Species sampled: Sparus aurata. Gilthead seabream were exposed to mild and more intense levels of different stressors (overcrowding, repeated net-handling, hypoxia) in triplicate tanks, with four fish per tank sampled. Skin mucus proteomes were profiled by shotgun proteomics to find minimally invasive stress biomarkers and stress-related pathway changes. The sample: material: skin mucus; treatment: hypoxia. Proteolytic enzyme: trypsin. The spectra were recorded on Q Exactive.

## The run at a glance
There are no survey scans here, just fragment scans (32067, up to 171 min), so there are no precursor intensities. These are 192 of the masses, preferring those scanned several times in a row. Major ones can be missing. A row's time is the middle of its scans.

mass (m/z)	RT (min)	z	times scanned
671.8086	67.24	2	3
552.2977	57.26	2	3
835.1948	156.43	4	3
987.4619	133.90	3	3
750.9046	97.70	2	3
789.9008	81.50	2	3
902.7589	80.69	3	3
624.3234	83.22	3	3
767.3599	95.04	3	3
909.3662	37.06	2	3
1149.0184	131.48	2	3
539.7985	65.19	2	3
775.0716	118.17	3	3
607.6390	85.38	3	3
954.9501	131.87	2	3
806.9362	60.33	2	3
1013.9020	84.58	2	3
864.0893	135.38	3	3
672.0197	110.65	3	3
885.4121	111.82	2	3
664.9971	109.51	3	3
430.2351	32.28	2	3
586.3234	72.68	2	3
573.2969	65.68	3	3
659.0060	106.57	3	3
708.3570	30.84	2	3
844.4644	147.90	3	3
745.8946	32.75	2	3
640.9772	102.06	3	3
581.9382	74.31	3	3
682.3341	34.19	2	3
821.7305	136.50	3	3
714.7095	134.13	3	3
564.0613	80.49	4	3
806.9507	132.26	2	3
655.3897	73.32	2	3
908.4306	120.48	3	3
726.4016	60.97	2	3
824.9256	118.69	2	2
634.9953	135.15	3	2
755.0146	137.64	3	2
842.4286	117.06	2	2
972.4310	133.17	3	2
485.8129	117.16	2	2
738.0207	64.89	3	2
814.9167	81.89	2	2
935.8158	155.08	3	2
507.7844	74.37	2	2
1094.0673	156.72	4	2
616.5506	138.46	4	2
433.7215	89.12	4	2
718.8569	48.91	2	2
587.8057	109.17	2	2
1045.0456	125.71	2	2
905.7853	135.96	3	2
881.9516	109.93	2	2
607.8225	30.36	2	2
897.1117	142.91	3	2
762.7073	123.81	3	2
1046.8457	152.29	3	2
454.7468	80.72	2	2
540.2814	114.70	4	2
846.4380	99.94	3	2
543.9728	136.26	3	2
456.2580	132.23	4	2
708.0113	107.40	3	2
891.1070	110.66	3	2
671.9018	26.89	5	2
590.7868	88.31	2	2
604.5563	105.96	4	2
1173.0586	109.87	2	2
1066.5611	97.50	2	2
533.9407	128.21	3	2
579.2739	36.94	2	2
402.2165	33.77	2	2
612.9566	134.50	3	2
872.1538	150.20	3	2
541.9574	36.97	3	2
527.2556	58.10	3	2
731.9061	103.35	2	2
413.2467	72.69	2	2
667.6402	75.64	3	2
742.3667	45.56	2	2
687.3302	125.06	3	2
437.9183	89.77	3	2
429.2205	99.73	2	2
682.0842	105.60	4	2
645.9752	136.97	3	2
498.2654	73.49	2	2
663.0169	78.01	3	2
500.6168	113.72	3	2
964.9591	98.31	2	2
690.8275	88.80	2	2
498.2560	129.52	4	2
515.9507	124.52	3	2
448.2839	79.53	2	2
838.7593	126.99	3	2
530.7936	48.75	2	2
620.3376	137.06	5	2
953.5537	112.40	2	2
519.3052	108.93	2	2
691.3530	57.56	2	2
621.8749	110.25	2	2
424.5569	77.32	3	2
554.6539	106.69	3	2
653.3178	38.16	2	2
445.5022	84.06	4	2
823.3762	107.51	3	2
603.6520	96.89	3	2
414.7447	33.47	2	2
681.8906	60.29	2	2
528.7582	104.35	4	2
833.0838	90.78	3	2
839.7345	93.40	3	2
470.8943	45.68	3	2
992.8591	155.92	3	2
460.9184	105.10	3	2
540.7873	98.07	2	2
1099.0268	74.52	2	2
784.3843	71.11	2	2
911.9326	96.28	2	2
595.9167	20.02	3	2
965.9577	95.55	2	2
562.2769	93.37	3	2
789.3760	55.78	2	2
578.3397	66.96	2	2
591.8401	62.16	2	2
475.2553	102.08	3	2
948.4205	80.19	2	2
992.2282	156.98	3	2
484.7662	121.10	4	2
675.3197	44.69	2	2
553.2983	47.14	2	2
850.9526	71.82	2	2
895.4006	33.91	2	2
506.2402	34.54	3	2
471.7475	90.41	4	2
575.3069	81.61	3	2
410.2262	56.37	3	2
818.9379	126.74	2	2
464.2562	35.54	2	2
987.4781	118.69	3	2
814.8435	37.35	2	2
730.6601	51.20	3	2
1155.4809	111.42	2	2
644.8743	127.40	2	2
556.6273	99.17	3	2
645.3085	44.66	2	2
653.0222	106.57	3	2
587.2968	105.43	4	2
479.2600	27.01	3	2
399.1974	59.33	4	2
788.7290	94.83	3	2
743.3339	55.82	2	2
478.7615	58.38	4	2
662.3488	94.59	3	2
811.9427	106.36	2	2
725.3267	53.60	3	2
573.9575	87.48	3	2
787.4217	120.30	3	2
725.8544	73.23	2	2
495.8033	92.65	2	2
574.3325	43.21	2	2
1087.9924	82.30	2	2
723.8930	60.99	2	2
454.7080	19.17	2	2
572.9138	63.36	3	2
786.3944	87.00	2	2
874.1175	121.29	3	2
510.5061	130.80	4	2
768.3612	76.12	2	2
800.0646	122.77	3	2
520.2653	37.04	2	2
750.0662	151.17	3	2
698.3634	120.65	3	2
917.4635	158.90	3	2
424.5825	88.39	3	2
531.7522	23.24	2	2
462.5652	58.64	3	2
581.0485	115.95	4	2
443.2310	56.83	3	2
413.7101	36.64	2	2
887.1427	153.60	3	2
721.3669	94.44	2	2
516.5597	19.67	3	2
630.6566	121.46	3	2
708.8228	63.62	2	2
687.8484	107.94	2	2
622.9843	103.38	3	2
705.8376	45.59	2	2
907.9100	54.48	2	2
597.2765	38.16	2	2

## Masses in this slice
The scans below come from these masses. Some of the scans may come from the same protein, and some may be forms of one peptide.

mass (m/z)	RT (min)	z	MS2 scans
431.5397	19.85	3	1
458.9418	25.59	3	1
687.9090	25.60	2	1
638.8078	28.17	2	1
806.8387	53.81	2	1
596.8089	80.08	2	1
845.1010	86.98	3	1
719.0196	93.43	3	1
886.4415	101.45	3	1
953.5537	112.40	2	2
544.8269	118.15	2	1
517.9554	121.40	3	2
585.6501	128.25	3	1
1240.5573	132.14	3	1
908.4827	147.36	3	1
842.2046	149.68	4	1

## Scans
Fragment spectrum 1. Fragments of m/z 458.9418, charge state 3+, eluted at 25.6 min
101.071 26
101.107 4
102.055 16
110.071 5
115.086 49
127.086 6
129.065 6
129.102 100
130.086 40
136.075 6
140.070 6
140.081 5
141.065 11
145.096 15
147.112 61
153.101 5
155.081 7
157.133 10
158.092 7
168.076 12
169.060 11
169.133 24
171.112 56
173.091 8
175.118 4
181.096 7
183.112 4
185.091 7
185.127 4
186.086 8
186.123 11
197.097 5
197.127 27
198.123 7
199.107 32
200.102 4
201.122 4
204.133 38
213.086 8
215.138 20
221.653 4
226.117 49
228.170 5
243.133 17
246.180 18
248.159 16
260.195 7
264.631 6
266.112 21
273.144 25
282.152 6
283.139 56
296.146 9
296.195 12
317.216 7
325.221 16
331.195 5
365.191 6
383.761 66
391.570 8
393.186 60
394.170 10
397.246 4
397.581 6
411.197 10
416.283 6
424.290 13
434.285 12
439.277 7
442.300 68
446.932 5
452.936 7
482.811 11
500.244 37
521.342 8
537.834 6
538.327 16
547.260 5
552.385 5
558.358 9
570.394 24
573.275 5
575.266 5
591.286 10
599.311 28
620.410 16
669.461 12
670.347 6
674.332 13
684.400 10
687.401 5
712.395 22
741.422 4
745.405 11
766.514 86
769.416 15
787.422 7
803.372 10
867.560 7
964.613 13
Ions assigned:
101.071,a1
101.107,imm(K)
127.086,int GP-28
129.102,y1-18
130.086,y1-17
147.112,y1
155.081,int GP
158.092,a2
168.076,b2-18
169.060,b2-17
169.133,int PV-28
171.112,int PT-28
181.096,int PT-18
186.086,b2
197.127,int PV
198.123,int PQ-28
199.107,int PT
221.653,y4^2+
226.117,int PQ
228.170,y2-18
246.180,y2
266.112,b3-17
283.139,b3
296.195,int PVV
325.221,int PVK
383.761,y7^2+
393.186,b4-18
394.170,b4-17
397.246,y11^3+
397.581,y11^3+ iso1
411.197,b4
424.290,y4-18
434.285,y8^2+
442.300,y4
452.936,precursor-18^3+
482.811,y9^2+
521.342,int PVKPV
537.834,y10-18^2+
538.327,y10-17^2+
570.394,y5
591.286,b6-18
620.410,int PVKPVV
669.461,y6
766.514,y7
867.560,y8
964.613,y9
Proposed peptide: QGPQPTPVKPVVK
Conf.: 99%
From: Host cell factor 1 (hcfc1a, A0A671W5X0)

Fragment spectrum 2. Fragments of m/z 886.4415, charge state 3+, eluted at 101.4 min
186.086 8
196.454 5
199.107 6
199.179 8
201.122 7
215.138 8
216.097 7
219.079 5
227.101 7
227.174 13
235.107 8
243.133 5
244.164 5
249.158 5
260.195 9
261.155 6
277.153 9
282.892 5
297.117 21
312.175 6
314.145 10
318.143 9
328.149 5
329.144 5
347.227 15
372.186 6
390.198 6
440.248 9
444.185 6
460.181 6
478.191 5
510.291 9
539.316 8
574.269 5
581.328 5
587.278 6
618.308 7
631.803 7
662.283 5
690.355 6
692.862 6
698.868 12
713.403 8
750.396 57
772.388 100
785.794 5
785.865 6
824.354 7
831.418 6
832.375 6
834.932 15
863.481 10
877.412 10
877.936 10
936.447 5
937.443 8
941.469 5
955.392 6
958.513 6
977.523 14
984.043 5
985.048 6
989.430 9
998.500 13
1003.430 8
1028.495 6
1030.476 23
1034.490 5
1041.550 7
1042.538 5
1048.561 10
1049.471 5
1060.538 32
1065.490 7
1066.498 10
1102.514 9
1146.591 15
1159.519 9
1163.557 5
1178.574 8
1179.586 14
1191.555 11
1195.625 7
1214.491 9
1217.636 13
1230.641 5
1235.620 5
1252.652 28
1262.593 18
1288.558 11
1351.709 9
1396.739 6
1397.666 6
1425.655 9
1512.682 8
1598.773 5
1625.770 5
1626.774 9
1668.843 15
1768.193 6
Ions assigned:
186.086,b2
297.117,b3-17
312.175,y2
314.145,b3
318.143,int PGY
328.149,int PET
444.185,b4-17
618.308,y11-17^2+
662.283,b6
750.396,y6
834.932,y15^2+
863.481,y7
941.469,y17-17^2+
977.523,y8
989.430,b9
998.500,y18^2+
1048.561,y9
1163.557,y21-18^2+
1195.625,y10
1235.620,y11-17
1252.652,y11
1288.558,b12-18
1351.709,y12
1668.843,y15
Proposed peptide: QGQFSNPETPGYVGFANLPNQVHR
Conf.: 90%
From: Septin (SEPTIN2, A0A671XN93)

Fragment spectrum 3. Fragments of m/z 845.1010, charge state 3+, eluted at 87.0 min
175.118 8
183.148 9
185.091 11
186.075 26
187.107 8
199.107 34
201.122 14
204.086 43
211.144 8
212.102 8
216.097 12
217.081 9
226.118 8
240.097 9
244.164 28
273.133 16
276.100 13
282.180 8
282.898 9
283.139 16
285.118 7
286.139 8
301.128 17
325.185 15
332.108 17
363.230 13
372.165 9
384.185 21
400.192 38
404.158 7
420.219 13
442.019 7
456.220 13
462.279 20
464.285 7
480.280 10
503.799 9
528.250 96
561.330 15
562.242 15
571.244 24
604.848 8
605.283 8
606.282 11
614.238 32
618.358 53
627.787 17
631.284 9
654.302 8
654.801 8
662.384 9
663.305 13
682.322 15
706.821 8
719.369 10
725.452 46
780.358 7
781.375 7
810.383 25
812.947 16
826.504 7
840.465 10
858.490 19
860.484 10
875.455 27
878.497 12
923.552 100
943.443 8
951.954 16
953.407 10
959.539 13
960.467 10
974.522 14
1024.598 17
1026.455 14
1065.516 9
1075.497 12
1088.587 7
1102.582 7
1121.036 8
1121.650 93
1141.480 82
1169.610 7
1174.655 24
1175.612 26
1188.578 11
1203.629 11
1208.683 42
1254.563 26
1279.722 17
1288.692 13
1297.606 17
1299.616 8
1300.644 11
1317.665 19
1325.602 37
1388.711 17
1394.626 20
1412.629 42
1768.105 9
Ions assigned:
183.148,int PL-28
185.091,int SP
199.107,int PT
201.122,int SL
211.144,int PL
217.081,int TD
226.118,int QP
244.164,y2
282.180,int PLA
283.139,int QPG
286.139,int SPT
332.108,int TDD
363.230,y7^2+
384.185,int PGQT
400.192,b3
456.220,b8^2+
462.279,y9^2+
480.280,int PTPLA
503.799,y10-18^2+
528.250,b4
561.330,y11^2+
562.242,b10-18^2+
571.244,b10^2+
604.848,y12^2+
614.238,int PGQTDD
627.787,b11^2+
654.302,b12-18^2+
654.801,b12-18^2+ iso1
663.305,b12^2+
682.322,b6
706.821,b13^2+
725.452,y7
810.383,b7
826.504,y8
923.552,y9
1024.598,y10
1026.455,b9
1121.650,y11
1141.480,b10
1208.683,y12
1254.563,b11
1279.722,y13
1297.606,a12
1325.602,b12
1394.626,b13-18
1412.629,b13
Proposed peptide: RQDQPGQTDDLASPTPTPLASLPK
Conf.: 99%
From: Tetratricopeptide repeat protein 27 (TTC27, A0A671V743)
Likely interfering peptide: NWANTQVGVLADGTSR (2+, m/z 844.92): y1 175.118, b2 301.128, b3 372.165, y4 420.219, y6 606.282, y7 719.369, y9 875.455, y10 974.522, y11 1102.582, y12 1203.629, y13 1317.665, y14 1388.711

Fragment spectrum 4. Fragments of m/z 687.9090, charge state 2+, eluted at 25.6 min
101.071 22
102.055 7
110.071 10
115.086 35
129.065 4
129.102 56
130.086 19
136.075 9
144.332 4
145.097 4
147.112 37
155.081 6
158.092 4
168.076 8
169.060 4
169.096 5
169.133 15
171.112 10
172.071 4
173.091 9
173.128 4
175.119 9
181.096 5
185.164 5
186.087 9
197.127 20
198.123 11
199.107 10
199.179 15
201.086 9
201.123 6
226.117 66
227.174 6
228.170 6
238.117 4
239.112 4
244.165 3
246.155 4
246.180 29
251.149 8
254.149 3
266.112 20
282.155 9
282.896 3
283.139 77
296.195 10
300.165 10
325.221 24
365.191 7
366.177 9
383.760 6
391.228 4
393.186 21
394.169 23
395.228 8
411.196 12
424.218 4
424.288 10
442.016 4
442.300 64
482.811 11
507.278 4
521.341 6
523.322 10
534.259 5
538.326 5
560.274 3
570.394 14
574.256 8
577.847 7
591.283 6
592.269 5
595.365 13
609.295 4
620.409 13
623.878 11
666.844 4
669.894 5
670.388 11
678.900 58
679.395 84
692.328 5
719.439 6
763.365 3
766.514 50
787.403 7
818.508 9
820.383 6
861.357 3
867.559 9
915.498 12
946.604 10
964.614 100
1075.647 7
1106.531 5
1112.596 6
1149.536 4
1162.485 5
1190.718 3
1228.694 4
Same neutral mass as scan 1, at another charge and at about the same time. Shared peaks include scan 1's y2, y4, y5, y7, y7^2+, y8, y9 and y9^2+.
Ions assigned:
101.071,a1
129.102,y1-18
130.086,y1-17
147.112,y1
155.081,int GP
158.092,a2
168.076,b2-18
169.060,b2-17
169.133,int PV-28
171.112,int PT-28
181.096,int PT-18
186.087,b2
197.127,int PV
198.123,int PQ-28
199.107,int PT
226.117,int PQ
228.170,y2-18
246.180,y2
266.112,b3-17
283.139,b3
296.195,int PVV
325.221,int PVK
383.760,y7^2+
393.186,b4-18
394.169,b4-17
395.228,int PTPV
411.196,b4
424.218,int PQPT
424.288,y4-18
442.300,y4
482.811,y9^2+
521.341,int PVKPV
523.322,int PTPVK
538.326,y10-17^2+
570.394,y5
591.283,b6-18
592.269,b6-17
595.365,y11^2+
609.295,b6
620.409,int PVKPVV
623.878,y12^2+
678.900,precursor-18^2+
679.395,precursor-17^2+
766.514,y7
787.403,b8-18
867.559,y8
915.498,b9-18
946.604,y9-18
964.614,y9
1075.647,y10-17
1112.596,b11-17
1228.694,b12
Proposed peptide: QGPQPTPVKPVVK
Conf.: 99%
From: Host cell factor 1 (hcfc1a, A0A671W5X0)

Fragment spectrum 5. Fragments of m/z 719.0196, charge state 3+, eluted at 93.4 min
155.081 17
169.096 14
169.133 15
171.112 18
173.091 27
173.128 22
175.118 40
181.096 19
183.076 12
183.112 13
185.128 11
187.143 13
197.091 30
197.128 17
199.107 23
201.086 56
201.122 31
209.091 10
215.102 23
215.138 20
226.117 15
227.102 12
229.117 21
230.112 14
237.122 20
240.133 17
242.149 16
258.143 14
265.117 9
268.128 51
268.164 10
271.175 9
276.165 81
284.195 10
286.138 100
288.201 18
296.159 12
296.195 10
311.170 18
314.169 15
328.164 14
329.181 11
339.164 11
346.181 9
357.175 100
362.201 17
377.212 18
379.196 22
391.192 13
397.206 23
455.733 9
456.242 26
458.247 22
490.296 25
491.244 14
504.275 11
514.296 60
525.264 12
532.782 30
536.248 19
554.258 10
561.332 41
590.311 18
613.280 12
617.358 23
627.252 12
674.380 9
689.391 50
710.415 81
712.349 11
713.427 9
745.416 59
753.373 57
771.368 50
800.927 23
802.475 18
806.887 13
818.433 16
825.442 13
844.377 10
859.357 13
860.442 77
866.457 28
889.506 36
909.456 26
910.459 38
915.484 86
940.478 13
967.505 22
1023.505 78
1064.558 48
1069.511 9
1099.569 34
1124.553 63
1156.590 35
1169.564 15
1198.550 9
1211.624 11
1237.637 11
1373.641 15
Ions assigned:
175.118,y1
197.091,b2-18
215.102,b2
226.117,int PAG
240.133,int APA
242.149,int AAV
258.143,a3
268.128,b3-18
286.138,b3
329.181,y6-17^2+
339.164,b4-18
357.175,b4
456.242,b5
458.247,y9^2+
525.264,b6-18
617.358,y5
674.380,y6
771.368,y16^2+
806.887,y17^2+
818.433,y8
915.484,y9
1099.569,y11
1156.590,y12
1373.641,y14
Proposed peptide: (ac)-ATAAVSAPAGC(cam)GPSPGSGTELVR
Conf.: 98%
From: Mitogen-activated protein kinase (MAPK1, A0A671U9D9)

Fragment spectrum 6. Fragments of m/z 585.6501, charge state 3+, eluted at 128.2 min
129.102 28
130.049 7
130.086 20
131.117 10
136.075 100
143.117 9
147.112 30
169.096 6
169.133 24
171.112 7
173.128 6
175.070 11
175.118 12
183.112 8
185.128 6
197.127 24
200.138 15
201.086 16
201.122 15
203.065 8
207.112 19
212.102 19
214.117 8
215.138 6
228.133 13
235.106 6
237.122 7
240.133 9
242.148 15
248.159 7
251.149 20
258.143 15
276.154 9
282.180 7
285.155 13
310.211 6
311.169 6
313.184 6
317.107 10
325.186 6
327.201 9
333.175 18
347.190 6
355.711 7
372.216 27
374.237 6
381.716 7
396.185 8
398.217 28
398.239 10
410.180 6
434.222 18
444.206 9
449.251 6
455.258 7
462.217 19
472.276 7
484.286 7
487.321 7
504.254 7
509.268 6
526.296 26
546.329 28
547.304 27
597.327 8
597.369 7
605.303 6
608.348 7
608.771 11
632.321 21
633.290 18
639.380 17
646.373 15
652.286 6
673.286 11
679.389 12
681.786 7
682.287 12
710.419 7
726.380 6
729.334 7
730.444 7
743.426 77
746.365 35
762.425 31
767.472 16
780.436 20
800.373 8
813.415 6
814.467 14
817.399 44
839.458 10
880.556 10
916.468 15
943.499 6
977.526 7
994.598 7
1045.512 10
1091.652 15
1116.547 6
Ions assigned:
129.102,y1-18
130.086,y1-17
147.112,y1
214.117,int AAA
242.148,b2
258.143,y2-18
276.154,y2
285.155,int VAN
313.184,b3
327.201,int AAAL
333.175,y3
444.206,y4-18
455.258,b5
462.217,y4
509.268,b6-17
526.296,b6
632.321,y6
639.380,b7
710.419,b8
729.334,y7-17
746.365,y7
800.373,y8-17
817.399,y8
839.458,b9
916.468,y9
1045.512,y10
1116.547,y11
Proposed peptide: LQAAAALAEVANGIEGEK
Conf.: 99%
From: Host cell factor 1 (hcfc1a, A0A671W5X0)
Likely interfering peptide: IHFPLATYAPVISAEK (3+, m/z 586.33): b2 251.149, y3 347.190, b3 398.217, y4 434.222, y5 547.304, b5 608.348, y6 646.373, b6 679.389, y7 743.426, b7 780.436, y8 814.467, b8 943.499, y9 977.526

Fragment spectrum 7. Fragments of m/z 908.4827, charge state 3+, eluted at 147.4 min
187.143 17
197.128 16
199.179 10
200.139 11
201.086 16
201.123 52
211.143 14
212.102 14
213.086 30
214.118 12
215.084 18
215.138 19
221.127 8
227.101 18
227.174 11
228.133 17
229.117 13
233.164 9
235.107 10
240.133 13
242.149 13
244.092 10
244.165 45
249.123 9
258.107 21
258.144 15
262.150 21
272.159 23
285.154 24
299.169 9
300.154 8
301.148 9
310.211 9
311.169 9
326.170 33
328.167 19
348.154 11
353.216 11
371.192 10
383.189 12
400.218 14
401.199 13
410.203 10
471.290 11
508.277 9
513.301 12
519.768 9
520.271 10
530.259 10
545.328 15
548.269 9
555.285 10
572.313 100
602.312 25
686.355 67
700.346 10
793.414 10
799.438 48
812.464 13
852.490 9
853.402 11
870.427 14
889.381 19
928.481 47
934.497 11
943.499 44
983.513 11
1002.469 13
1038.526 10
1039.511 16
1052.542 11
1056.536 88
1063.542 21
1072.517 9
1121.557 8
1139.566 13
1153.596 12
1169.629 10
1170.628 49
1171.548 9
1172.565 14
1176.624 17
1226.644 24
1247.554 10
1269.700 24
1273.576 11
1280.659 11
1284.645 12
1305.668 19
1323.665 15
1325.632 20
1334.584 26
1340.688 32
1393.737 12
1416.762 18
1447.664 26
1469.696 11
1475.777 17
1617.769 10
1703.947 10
Ions assigned:
201.123,b2
262.150,y2
285.154,int ING
299.169,int GIQ
301.148,int SVN
311.169,int PNV
371.192,int IQE
400.218,int SVNV
513.301,b5
519.768,y9-18^2+
520.271,y9-18^2+ iso1
555.285,y5-17
572.313,y5
686.355,y6
799.438,y7
853.402,b8-17
870.427,b8
928.481,y8
983.513,b9
1038.526,y9-18
1039.511,y9-17
1052.542,b10-18
1056.536,y9
1139.566,b11-18
1169.629,y10
1226.644,y11
1305.668,y24^2+
1323.665,y12-17
1340.688,y12
Proposed peptide: ISVNVENNLSSLINGIQELNPNVSR
Conf.: 99%
From: Uncharacterized protein (A0A671W178)

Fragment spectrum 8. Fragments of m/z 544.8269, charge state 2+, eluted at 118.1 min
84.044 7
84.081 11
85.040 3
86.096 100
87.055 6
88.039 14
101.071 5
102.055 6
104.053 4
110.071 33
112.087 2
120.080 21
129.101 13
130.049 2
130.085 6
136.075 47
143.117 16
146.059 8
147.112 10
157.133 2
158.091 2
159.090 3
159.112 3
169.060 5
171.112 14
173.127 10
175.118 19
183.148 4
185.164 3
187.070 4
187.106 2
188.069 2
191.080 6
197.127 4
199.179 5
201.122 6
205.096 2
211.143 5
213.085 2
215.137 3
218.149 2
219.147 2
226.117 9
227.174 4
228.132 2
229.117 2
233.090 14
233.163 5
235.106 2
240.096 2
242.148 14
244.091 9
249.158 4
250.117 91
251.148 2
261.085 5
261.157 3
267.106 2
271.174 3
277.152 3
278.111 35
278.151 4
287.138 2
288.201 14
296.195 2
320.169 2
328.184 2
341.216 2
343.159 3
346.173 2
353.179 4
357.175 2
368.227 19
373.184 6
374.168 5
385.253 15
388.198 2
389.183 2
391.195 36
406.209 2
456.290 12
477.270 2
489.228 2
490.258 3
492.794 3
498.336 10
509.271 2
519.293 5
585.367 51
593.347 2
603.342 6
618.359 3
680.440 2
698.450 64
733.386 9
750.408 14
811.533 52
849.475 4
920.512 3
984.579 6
Ions assigned:
86.096,imm(L/I)
87.055,a1
112.087,imm(R-17)
136.075,imm(Y)
158.091,y1-17
173.127,int LS-28
175.118,y1
183.148,int LP-28
199.179,int LL-28
201.122,int LS
211.143,int LP
227.174,int LL
249.158,int YL-28
250.117,a2
261.085,b2-17
271.174,y2-17
277.152,int YL
278.111,b2
288.201,y2
341.216,y6-17^2+
368.227,y3-17
373.184,b3-18
374.168,b3-17
385.253,y3
391.195,b3
477.270,int YLLS
498.336,y4
585.367,y5
680.440,y6-18
698.450,y6
811.533,y7
Proposed peptide: NYLLSLPLR
Conf.: 99%
From: Mitogen-activated protein kinase (MAPK1, A0A671U9D9)

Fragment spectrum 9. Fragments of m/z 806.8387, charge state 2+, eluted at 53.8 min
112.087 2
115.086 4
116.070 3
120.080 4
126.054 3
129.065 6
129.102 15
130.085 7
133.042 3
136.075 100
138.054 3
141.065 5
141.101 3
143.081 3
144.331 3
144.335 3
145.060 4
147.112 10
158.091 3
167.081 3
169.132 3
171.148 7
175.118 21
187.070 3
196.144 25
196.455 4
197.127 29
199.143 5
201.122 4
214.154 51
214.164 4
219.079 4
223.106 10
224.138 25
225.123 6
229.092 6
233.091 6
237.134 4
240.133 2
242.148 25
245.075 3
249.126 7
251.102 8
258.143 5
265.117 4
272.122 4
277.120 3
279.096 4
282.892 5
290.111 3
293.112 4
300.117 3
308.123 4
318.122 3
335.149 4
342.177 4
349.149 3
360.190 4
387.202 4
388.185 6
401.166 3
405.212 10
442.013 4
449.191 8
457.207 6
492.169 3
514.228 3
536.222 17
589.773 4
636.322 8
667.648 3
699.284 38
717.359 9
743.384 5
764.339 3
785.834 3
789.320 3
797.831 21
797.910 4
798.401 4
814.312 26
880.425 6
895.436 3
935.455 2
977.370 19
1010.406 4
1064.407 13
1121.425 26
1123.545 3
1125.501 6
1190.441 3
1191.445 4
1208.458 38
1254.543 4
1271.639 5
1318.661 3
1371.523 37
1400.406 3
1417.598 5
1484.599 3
Ions assigned:
112.087,imm(R-17)
133.042,imm(C(cam))
136.075,imm(Y)
145.060,int SG
158.091,y1-17
175.118,y1
214.154,a2
223.106,int YS-28
224.138,b2-18
225.123,b2-17
233.091,int YS-18
242.148,b2
251.102,int YS
279.096,int YD
290.111,int YSG-18
308.123,int YSG
318.122,y2-17
335.149,y2
387.202,b3-18
388.185,b3-17
405.212,b3
449.191,y3
536.222,y4
699.284,y5
797.831,precursor-18^2+
814.312,y6
977.370,y7
1064.407,y8
1121.425,y9
1190.441,y10-18
1191.445,y10-18 iso1
1208.458,y10
1371.523,y11
1484.599,y12
Proposed peptide: QLYSGSYDYSNC(cam)R
Conf.: 99%
From: Supervillin d (svild, A0A671UP99)

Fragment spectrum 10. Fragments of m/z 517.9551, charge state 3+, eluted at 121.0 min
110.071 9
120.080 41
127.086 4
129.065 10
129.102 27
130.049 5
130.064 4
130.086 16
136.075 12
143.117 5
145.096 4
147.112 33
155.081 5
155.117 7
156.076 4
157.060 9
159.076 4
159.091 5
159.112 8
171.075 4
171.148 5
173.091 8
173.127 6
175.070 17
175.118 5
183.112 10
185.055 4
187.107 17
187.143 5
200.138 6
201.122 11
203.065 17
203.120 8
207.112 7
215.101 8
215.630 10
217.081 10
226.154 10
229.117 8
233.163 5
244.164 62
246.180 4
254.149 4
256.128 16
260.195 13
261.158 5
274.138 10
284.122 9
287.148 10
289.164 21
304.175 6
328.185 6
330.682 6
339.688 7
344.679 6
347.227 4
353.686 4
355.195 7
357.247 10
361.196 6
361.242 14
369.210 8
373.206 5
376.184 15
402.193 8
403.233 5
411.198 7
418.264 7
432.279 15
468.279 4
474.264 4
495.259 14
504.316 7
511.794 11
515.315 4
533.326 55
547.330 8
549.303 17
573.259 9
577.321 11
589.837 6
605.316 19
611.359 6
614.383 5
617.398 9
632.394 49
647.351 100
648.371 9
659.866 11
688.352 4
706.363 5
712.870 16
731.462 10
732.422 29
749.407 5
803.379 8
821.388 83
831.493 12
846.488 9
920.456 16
Ions assigned:
120.080,imm(F)
129.102,y1-18
130.086,y1-17
147.112,y1
256.128,int TAT-18
260.195,y2
274.138,int TAT
287.148,b2-17
304.175,b2
344.679,b6-18^2+
353.686,b6^2+
361.196,b3
361.242,y3
373.206,int VTAT
402.193,b7-18^2+
411.198,b7^2+
432.279,y4
515.315,y5-18
533.326,y5
577.321,a5
605.316,b5
614.383,y6-18
632.394,y6
688.352,b6-18
706.363,b6
731.462,y7
803.379,b7-18
821.388,b7
846.488,y8
920.456,b8
Proposed peptide: FRGPFTDVVTATLK
Conf.: 99%
From: VAMP associated protein B and C (VAPB, A0A671VWK3)

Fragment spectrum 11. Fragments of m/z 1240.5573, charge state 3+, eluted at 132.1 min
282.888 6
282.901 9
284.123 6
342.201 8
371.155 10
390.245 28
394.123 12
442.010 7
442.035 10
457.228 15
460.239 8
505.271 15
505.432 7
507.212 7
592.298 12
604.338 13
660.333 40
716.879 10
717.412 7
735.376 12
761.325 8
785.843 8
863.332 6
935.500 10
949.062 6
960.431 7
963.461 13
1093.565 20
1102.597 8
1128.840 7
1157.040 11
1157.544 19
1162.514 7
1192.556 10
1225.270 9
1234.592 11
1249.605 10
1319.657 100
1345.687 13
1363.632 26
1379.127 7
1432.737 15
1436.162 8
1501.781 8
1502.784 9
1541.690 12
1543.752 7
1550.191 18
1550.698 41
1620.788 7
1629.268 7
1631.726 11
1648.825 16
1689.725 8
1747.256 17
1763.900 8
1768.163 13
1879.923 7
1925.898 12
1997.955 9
Ions assigned:
284.123,int PEG
342.201,b3
390.245,y3
394.123,int DDY
457.228,b4
505.271,y4
604.338,y5
660.333,y12^2+
716.879,y13^2+
735.376,y6
935.500,y8
963.461,y18^2+
1093.565,y10
1157.040,y23^2+
1157.544,y23^2+ iso1
1192.556,y24^2+
1319.657,y12
1432.737,y13
1541.690,y31-17^2+
1550.191,y31^2+
1550.698,y31^2+ iso1
1631.726,y32^2+
1648.825,y15
1925.898,y18
Proposed peptide: LIDDYGGDDEELAGGMAAGGYSELPEGTSIMVDSKR picked at isotope +1
Conf.: 90%
From: Purine rich element binding protein B (PURB, A0A671TQU0)

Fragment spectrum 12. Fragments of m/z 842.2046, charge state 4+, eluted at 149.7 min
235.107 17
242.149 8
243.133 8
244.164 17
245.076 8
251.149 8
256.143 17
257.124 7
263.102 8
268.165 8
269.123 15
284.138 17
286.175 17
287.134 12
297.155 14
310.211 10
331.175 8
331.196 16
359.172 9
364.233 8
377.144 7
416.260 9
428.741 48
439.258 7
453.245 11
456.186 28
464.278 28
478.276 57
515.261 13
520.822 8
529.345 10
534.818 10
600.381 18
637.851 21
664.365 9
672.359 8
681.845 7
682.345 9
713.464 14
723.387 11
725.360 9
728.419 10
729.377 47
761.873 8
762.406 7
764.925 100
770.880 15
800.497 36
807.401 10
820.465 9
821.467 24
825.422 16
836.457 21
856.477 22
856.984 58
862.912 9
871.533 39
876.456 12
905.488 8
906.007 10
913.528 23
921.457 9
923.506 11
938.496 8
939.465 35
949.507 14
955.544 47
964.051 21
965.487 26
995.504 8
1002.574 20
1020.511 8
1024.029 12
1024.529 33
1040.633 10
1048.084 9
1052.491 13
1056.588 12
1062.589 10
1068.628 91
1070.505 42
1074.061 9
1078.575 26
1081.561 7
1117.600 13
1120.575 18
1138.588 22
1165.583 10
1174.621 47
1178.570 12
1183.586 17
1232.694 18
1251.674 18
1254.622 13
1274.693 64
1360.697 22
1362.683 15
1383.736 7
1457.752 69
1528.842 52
Ions assigned:
242.149,int LAG
257.124,int AGQ
268.165,int TIA-18
269.123,int GQT-18
286.175,int TIA
287.134,int GQT
297.155,int PAQ
331.175,a4
359.172,b4
515.261,b6
764.925,y14^2+
820.465,y7
821.467,y15^2+
825.422,b10
856.984,y16^2+
913.528,y17^2+
921.457,b12-18
939.465,b12
949.507,y8
955.544,y18-17^2+
964.051,y18^2+
1048.084,y20-17^2+
1052.491,b13-18
1056.588,y20^2+
1062.589,y9
1070.505,b13
1165.583,b14-18
1183.586,b14
1232.694,y11
1254.622,b15
1528.842,y14
Proposed peptide: GPGFGVGGPVGGMLAGQTIALPAQGLIEFRDALAK
Conf.: 90%
From: Purine rich element binding protein B (PURB, A0A671TQU0)

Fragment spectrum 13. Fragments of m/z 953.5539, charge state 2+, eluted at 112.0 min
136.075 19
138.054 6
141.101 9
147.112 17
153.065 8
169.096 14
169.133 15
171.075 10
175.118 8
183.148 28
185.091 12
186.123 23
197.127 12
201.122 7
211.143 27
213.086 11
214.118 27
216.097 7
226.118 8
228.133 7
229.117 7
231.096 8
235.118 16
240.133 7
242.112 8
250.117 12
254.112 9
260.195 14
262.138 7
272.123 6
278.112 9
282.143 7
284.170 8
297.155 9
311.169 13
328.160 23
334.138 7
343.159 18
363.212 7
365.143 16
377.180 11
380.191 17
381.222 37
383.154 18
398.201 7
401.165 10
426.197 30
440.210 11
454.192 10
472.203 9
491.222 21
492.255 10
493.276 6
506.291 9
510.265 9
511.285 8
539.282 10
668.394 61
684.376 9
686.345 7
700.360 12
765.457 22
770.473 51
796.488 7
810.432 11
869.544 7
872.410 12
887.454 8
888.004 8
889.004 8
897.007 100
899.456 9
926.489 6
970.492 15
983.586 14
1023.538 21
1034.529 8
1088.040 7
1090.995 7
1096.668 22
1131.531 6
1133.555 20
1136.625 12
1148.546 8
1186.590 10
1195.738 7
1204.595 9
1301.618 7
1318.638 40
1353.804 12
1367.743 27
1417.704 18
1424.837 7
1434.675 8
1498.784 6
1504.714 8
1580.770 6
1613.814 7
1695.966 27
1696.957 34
Ions assigned:
147.112,y1
183.148,a2
211.143,b2
216.097,int SAG
226.118,int PAG
254.112,int PSS-18
260.195,y2
272.123,int PSS
282.143,int PPS
297.155,int PAGA
311.169,int NVP
343.159,int PSSA
398.201,int PAGAT
440.210,int PPSSA
511.285,int PAGATI
668.394,y14-18^2+
770.473,y8
810.432,b9
869.544,y9
888.004,y19-18^2+
897.007,y19^2+
983.586,y10
1096.668,y11
1136.625,b12
1195.738,y12
1353.804,y14
1424.837,y15
1695.966,y18
1696.957,y18 iso1
Proposed peptide: IPPSSAGTVLNVPAGATILK
Conf.: 99%
From: Host cell factor 1 (hcfc1a, A0A671W5X0)
Likely interfering peptide: NVNYVNAYAEFIEPHK (2+, m/z 954.48): b2 214.118, y2 284.170, b3 328.160, y3 381.222, b4 491.222, y4 510.265, y7 899.456, y8 970.492, y9 1133.555, y10 1204.595, y11 1318.638, y12 1417.704, y13 1580.770

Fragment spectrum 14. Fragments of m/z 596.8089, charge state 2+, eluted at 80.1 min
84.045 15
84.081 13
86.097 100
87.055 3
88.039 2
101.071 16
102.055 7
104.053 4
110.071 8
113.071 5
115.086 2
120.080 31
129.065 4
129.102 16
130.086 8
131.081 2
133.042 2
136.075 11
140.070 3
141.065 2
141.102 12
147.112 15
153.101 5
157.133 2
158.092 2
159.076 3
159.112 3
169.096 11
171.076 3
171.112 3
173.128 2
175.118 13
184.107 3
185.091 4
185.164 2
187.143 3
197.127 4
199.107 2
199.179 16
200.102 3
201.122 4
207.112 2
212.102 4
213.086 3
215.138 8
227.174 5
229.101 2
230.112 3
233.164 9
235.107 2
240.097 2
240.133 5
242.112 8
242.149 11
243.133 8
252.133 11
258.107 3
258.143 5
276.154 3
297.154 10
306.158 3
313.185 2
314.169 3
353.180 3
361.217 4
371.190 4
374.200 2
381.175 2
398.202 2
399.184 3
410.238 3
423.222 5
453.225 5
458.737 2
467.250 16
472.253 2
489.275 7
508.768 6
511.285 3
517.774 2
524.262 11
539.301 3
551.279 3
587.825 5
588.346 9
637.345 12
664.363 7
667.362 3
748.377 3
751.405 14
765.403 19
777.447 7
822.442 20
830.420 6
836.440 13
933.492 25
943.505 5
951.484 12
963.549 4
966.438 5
Ions assigned:
84.045,imm(Q-17)
86.097,imm(L/I)
101.071,imm(Q)
104.053,imm(M)
120.080,imm(F)
131.081,a2
141.065,b2-18
158.092,y1-17
159.076,b2
175.118,y1
242.112,b3-18
297.154,int PAQ
306.158,y2
313.185,int AQL
398.202,int TPAQ
410.238,int PAQL
453.225,y3
458.737,y8-17^2+
467.250,y8^2+
508.768,y9-18^2+
517.774,y9^2+
524.262,y4
637.345,y5
748.377,y6-17
765.403,y6
836.440,y7
933.492,y8
Proposed peptide: ASTPAQLAFMR
Conf.: 99%
From: Host cell factor 1 (hcfc1a, A0A671W5X0)

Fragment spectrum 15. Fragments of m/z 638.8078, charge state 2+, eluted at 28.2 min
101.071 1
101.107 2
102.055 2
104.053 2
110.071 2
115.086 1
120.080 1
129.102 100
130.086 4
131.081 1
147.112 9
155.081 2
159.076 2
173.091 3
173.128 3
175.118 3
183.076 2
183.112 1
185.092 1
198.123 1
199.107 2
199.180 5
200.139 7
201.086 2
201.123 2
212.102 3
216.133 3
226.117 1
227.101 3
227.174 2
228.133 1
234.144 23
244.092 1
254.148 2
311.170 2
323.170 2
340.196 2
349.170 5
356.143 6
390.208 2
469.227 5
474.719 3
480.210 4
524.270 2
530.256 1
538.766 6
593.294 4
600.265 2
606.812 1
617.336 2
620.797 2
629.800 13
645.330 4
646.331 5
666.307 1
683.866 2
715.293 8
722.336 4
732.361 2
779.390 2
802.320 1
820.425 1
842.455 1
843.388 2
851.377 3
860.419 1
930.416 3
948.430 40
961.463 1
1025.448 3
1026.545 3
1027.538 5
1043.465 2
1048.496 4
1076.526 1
Ions assigned:
101.107,imm(K)
102.055,a1
104.053,imm(M)
129.102,y1-18
130.086,y1-17
147.112,y1
173.091,a2
183.076,b2-18
199.107,int PE-28
200.139,int AK
201.086,b2
216.133,y2-18
227.101,int PE
234.144,y2
311.170,b3-18
349.170,y3
356.143,int PEE
469.227,int PEEL
474.719,y8^2+
480.210,y4
530.256,y9-17^2+
538.766,y9^2+
593.294,y5
600.265,int PEELM
629.800,precursor-18^2+
666.307,b6-18
715.293,int PEELMD
722.336,y6
779.390,b7-18
851.377,y7
930.416,y8-18
948.430,y8
1025.448,b9-18
1043.465,b9
1076.526,y9
Proposed peptide: EAKPEELMDSK
Conf.: 99%
From: VAMP associated protein B and C (VAPB, A0A671VWK3)

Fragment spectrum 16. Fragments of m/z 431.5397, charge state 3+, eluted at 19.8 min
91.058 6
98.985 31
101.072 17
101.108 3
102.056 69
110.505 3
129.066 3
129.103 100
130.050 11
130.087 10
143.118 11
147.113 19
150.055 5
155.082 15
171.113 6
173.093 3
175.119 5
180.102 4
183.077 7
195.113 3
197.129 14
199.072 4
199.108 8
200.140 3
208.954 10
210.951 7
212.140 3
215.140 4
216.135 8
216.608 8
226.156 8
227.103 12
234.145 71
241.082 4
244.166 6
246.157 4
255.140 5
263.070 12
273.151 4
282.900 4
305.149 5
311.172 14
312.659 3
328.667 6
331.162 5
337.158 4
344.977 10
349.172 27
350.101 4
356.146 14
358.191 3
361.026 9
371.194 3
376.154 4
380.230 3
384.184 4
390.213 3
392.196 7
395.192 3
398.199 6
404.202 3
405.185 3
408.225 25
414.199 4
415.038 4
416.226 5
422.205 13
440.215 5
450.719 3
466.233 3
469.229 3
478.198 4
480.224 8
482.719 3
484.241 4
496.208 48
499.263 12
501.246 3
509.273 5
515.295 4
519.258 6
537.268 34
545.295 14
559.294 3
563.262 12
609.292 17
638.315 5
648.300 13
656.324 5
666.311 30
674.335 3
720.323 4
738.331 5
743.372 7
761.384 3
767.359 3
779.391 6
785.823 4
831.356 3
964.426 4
Relative to scan 15, this peptide measures about 16.00 Da heavier. Recurring here: that scan's y1, y2 and y3. Moved by the same mass, divided by the ion's charge: scan 15's y4 to 496.208, y5 to 609.292, y6 to 738.331, y8 to 964.426, y8^2+ to 482.719.
Ions assigned:
101.108,imm(K)
102.056,a1
129.103,y1-18
130.087,y1-17
147.113,y1
173.093,a2
183.077,b2-18
199.108,int PE-28
200.140,int AK
216.135,y2-18
226.156,int KP
227.103,int PE
234.145,y2
263.070,int M(ox)D
273.151,y5-64^2+
305.149,y5^2+
311.172,b3-18
331.162,y3-18
349.172,y3
350.101,int M(ox)DS
356.146,int PEE
376.154,int LM(ox)D
408.225,b4-18
450.719,y8-64^2+
469.229,int PEEL
478.198,y4-18
482.719,y8^2+
484.241,int KPEE
496.208,y4
537.268,b5-18
545.295,y5-64
609.292,y5
666.311,b6-18
674.335,y6-64
720.323,y6-18
738.331,y6
779.391,b7-18
964.426,y8
Proposed peptide: EAKPEELM(ox)DSK
Conf.: 99%
From: VAMP associated protein B and C (VAPB, A0A671VWK3)

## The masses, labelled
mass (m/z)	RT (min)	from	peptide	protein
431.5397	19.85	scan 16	EAKPEELM(ox)DSK	VAPB
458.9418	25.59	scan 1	QGPQPTPVKPVVK	hcfc1a
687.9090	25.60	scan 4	QGPQPTPVKPVVK	hcfc1a
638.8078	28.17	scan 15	EAKPEELMDSK	VAPB
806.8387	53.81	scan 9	QLYSGSYDYSNC(cam)R	svild
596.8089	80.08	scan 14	ASTPAQLAFMR	hcfc1a
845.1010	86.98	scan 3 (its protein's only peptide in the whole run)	RQDQPGQTDDLASPTPTPLASLPK	TTC27 (rests on one peptide)
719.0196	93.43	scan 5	(ac)-ATAAVSAPAGC(cam)GPSPGSGTELVR	MAPK1
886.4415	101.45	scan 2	QGQFSNPETPGYVGFANLPNQVHR	SEPTIN2
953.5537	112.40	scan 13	IPPSSAGTVLNVPAGATILK	hcfc1a
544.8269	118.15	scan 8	NYLLSLPLR	MAPK1
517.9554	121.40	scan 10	FRGPFTDVVTATLK	VAPB
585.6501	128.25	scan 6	LQAAAALAEVANGIEGEK	hcfc1a
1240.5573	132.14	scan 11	LIDDYGGDDEELAGGMAAGGYSELPEGTSIMVDSKR picked at isotope +1	PURB
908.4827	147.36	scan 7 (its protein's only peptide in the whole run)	ISVNVENNLSSLINGIQELNPNVSR	Uncharacterized protein (A0A671W178) (rests on one peptide)
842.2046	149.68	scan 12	GPGFGVGGPVGGMLAGQTIALPAQGLIEFRDALAK	PURB

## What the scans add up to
- Scans 1, 4, 6, 13 and 14: 4 peptides of Host cell factor 1 (hcfc1a, A0A671W5X0). These scans cover residues 517-536, 1455-1485 and 1616-1626 of its 1711 residues.
- Scans 5 and 8: 2 peptides of Mitogen-activated protein kinase (MAPK1, A0A671U9D9). These scans cover residues 2-24 and 271-279 of its 370 residues.
- Scans 10, 15 and 16: 2 peptides of VAMP associated protein B and C (VAPB, A0A671VWK3). These scans cover residues 18-31 and 108-118 of its 247 residues.
- Scans 11 and 12: 2 peptides of Purine rich element binding protein B (PURB, A0A671TQU0). These scans cover residues 159-229 of its 303 residues.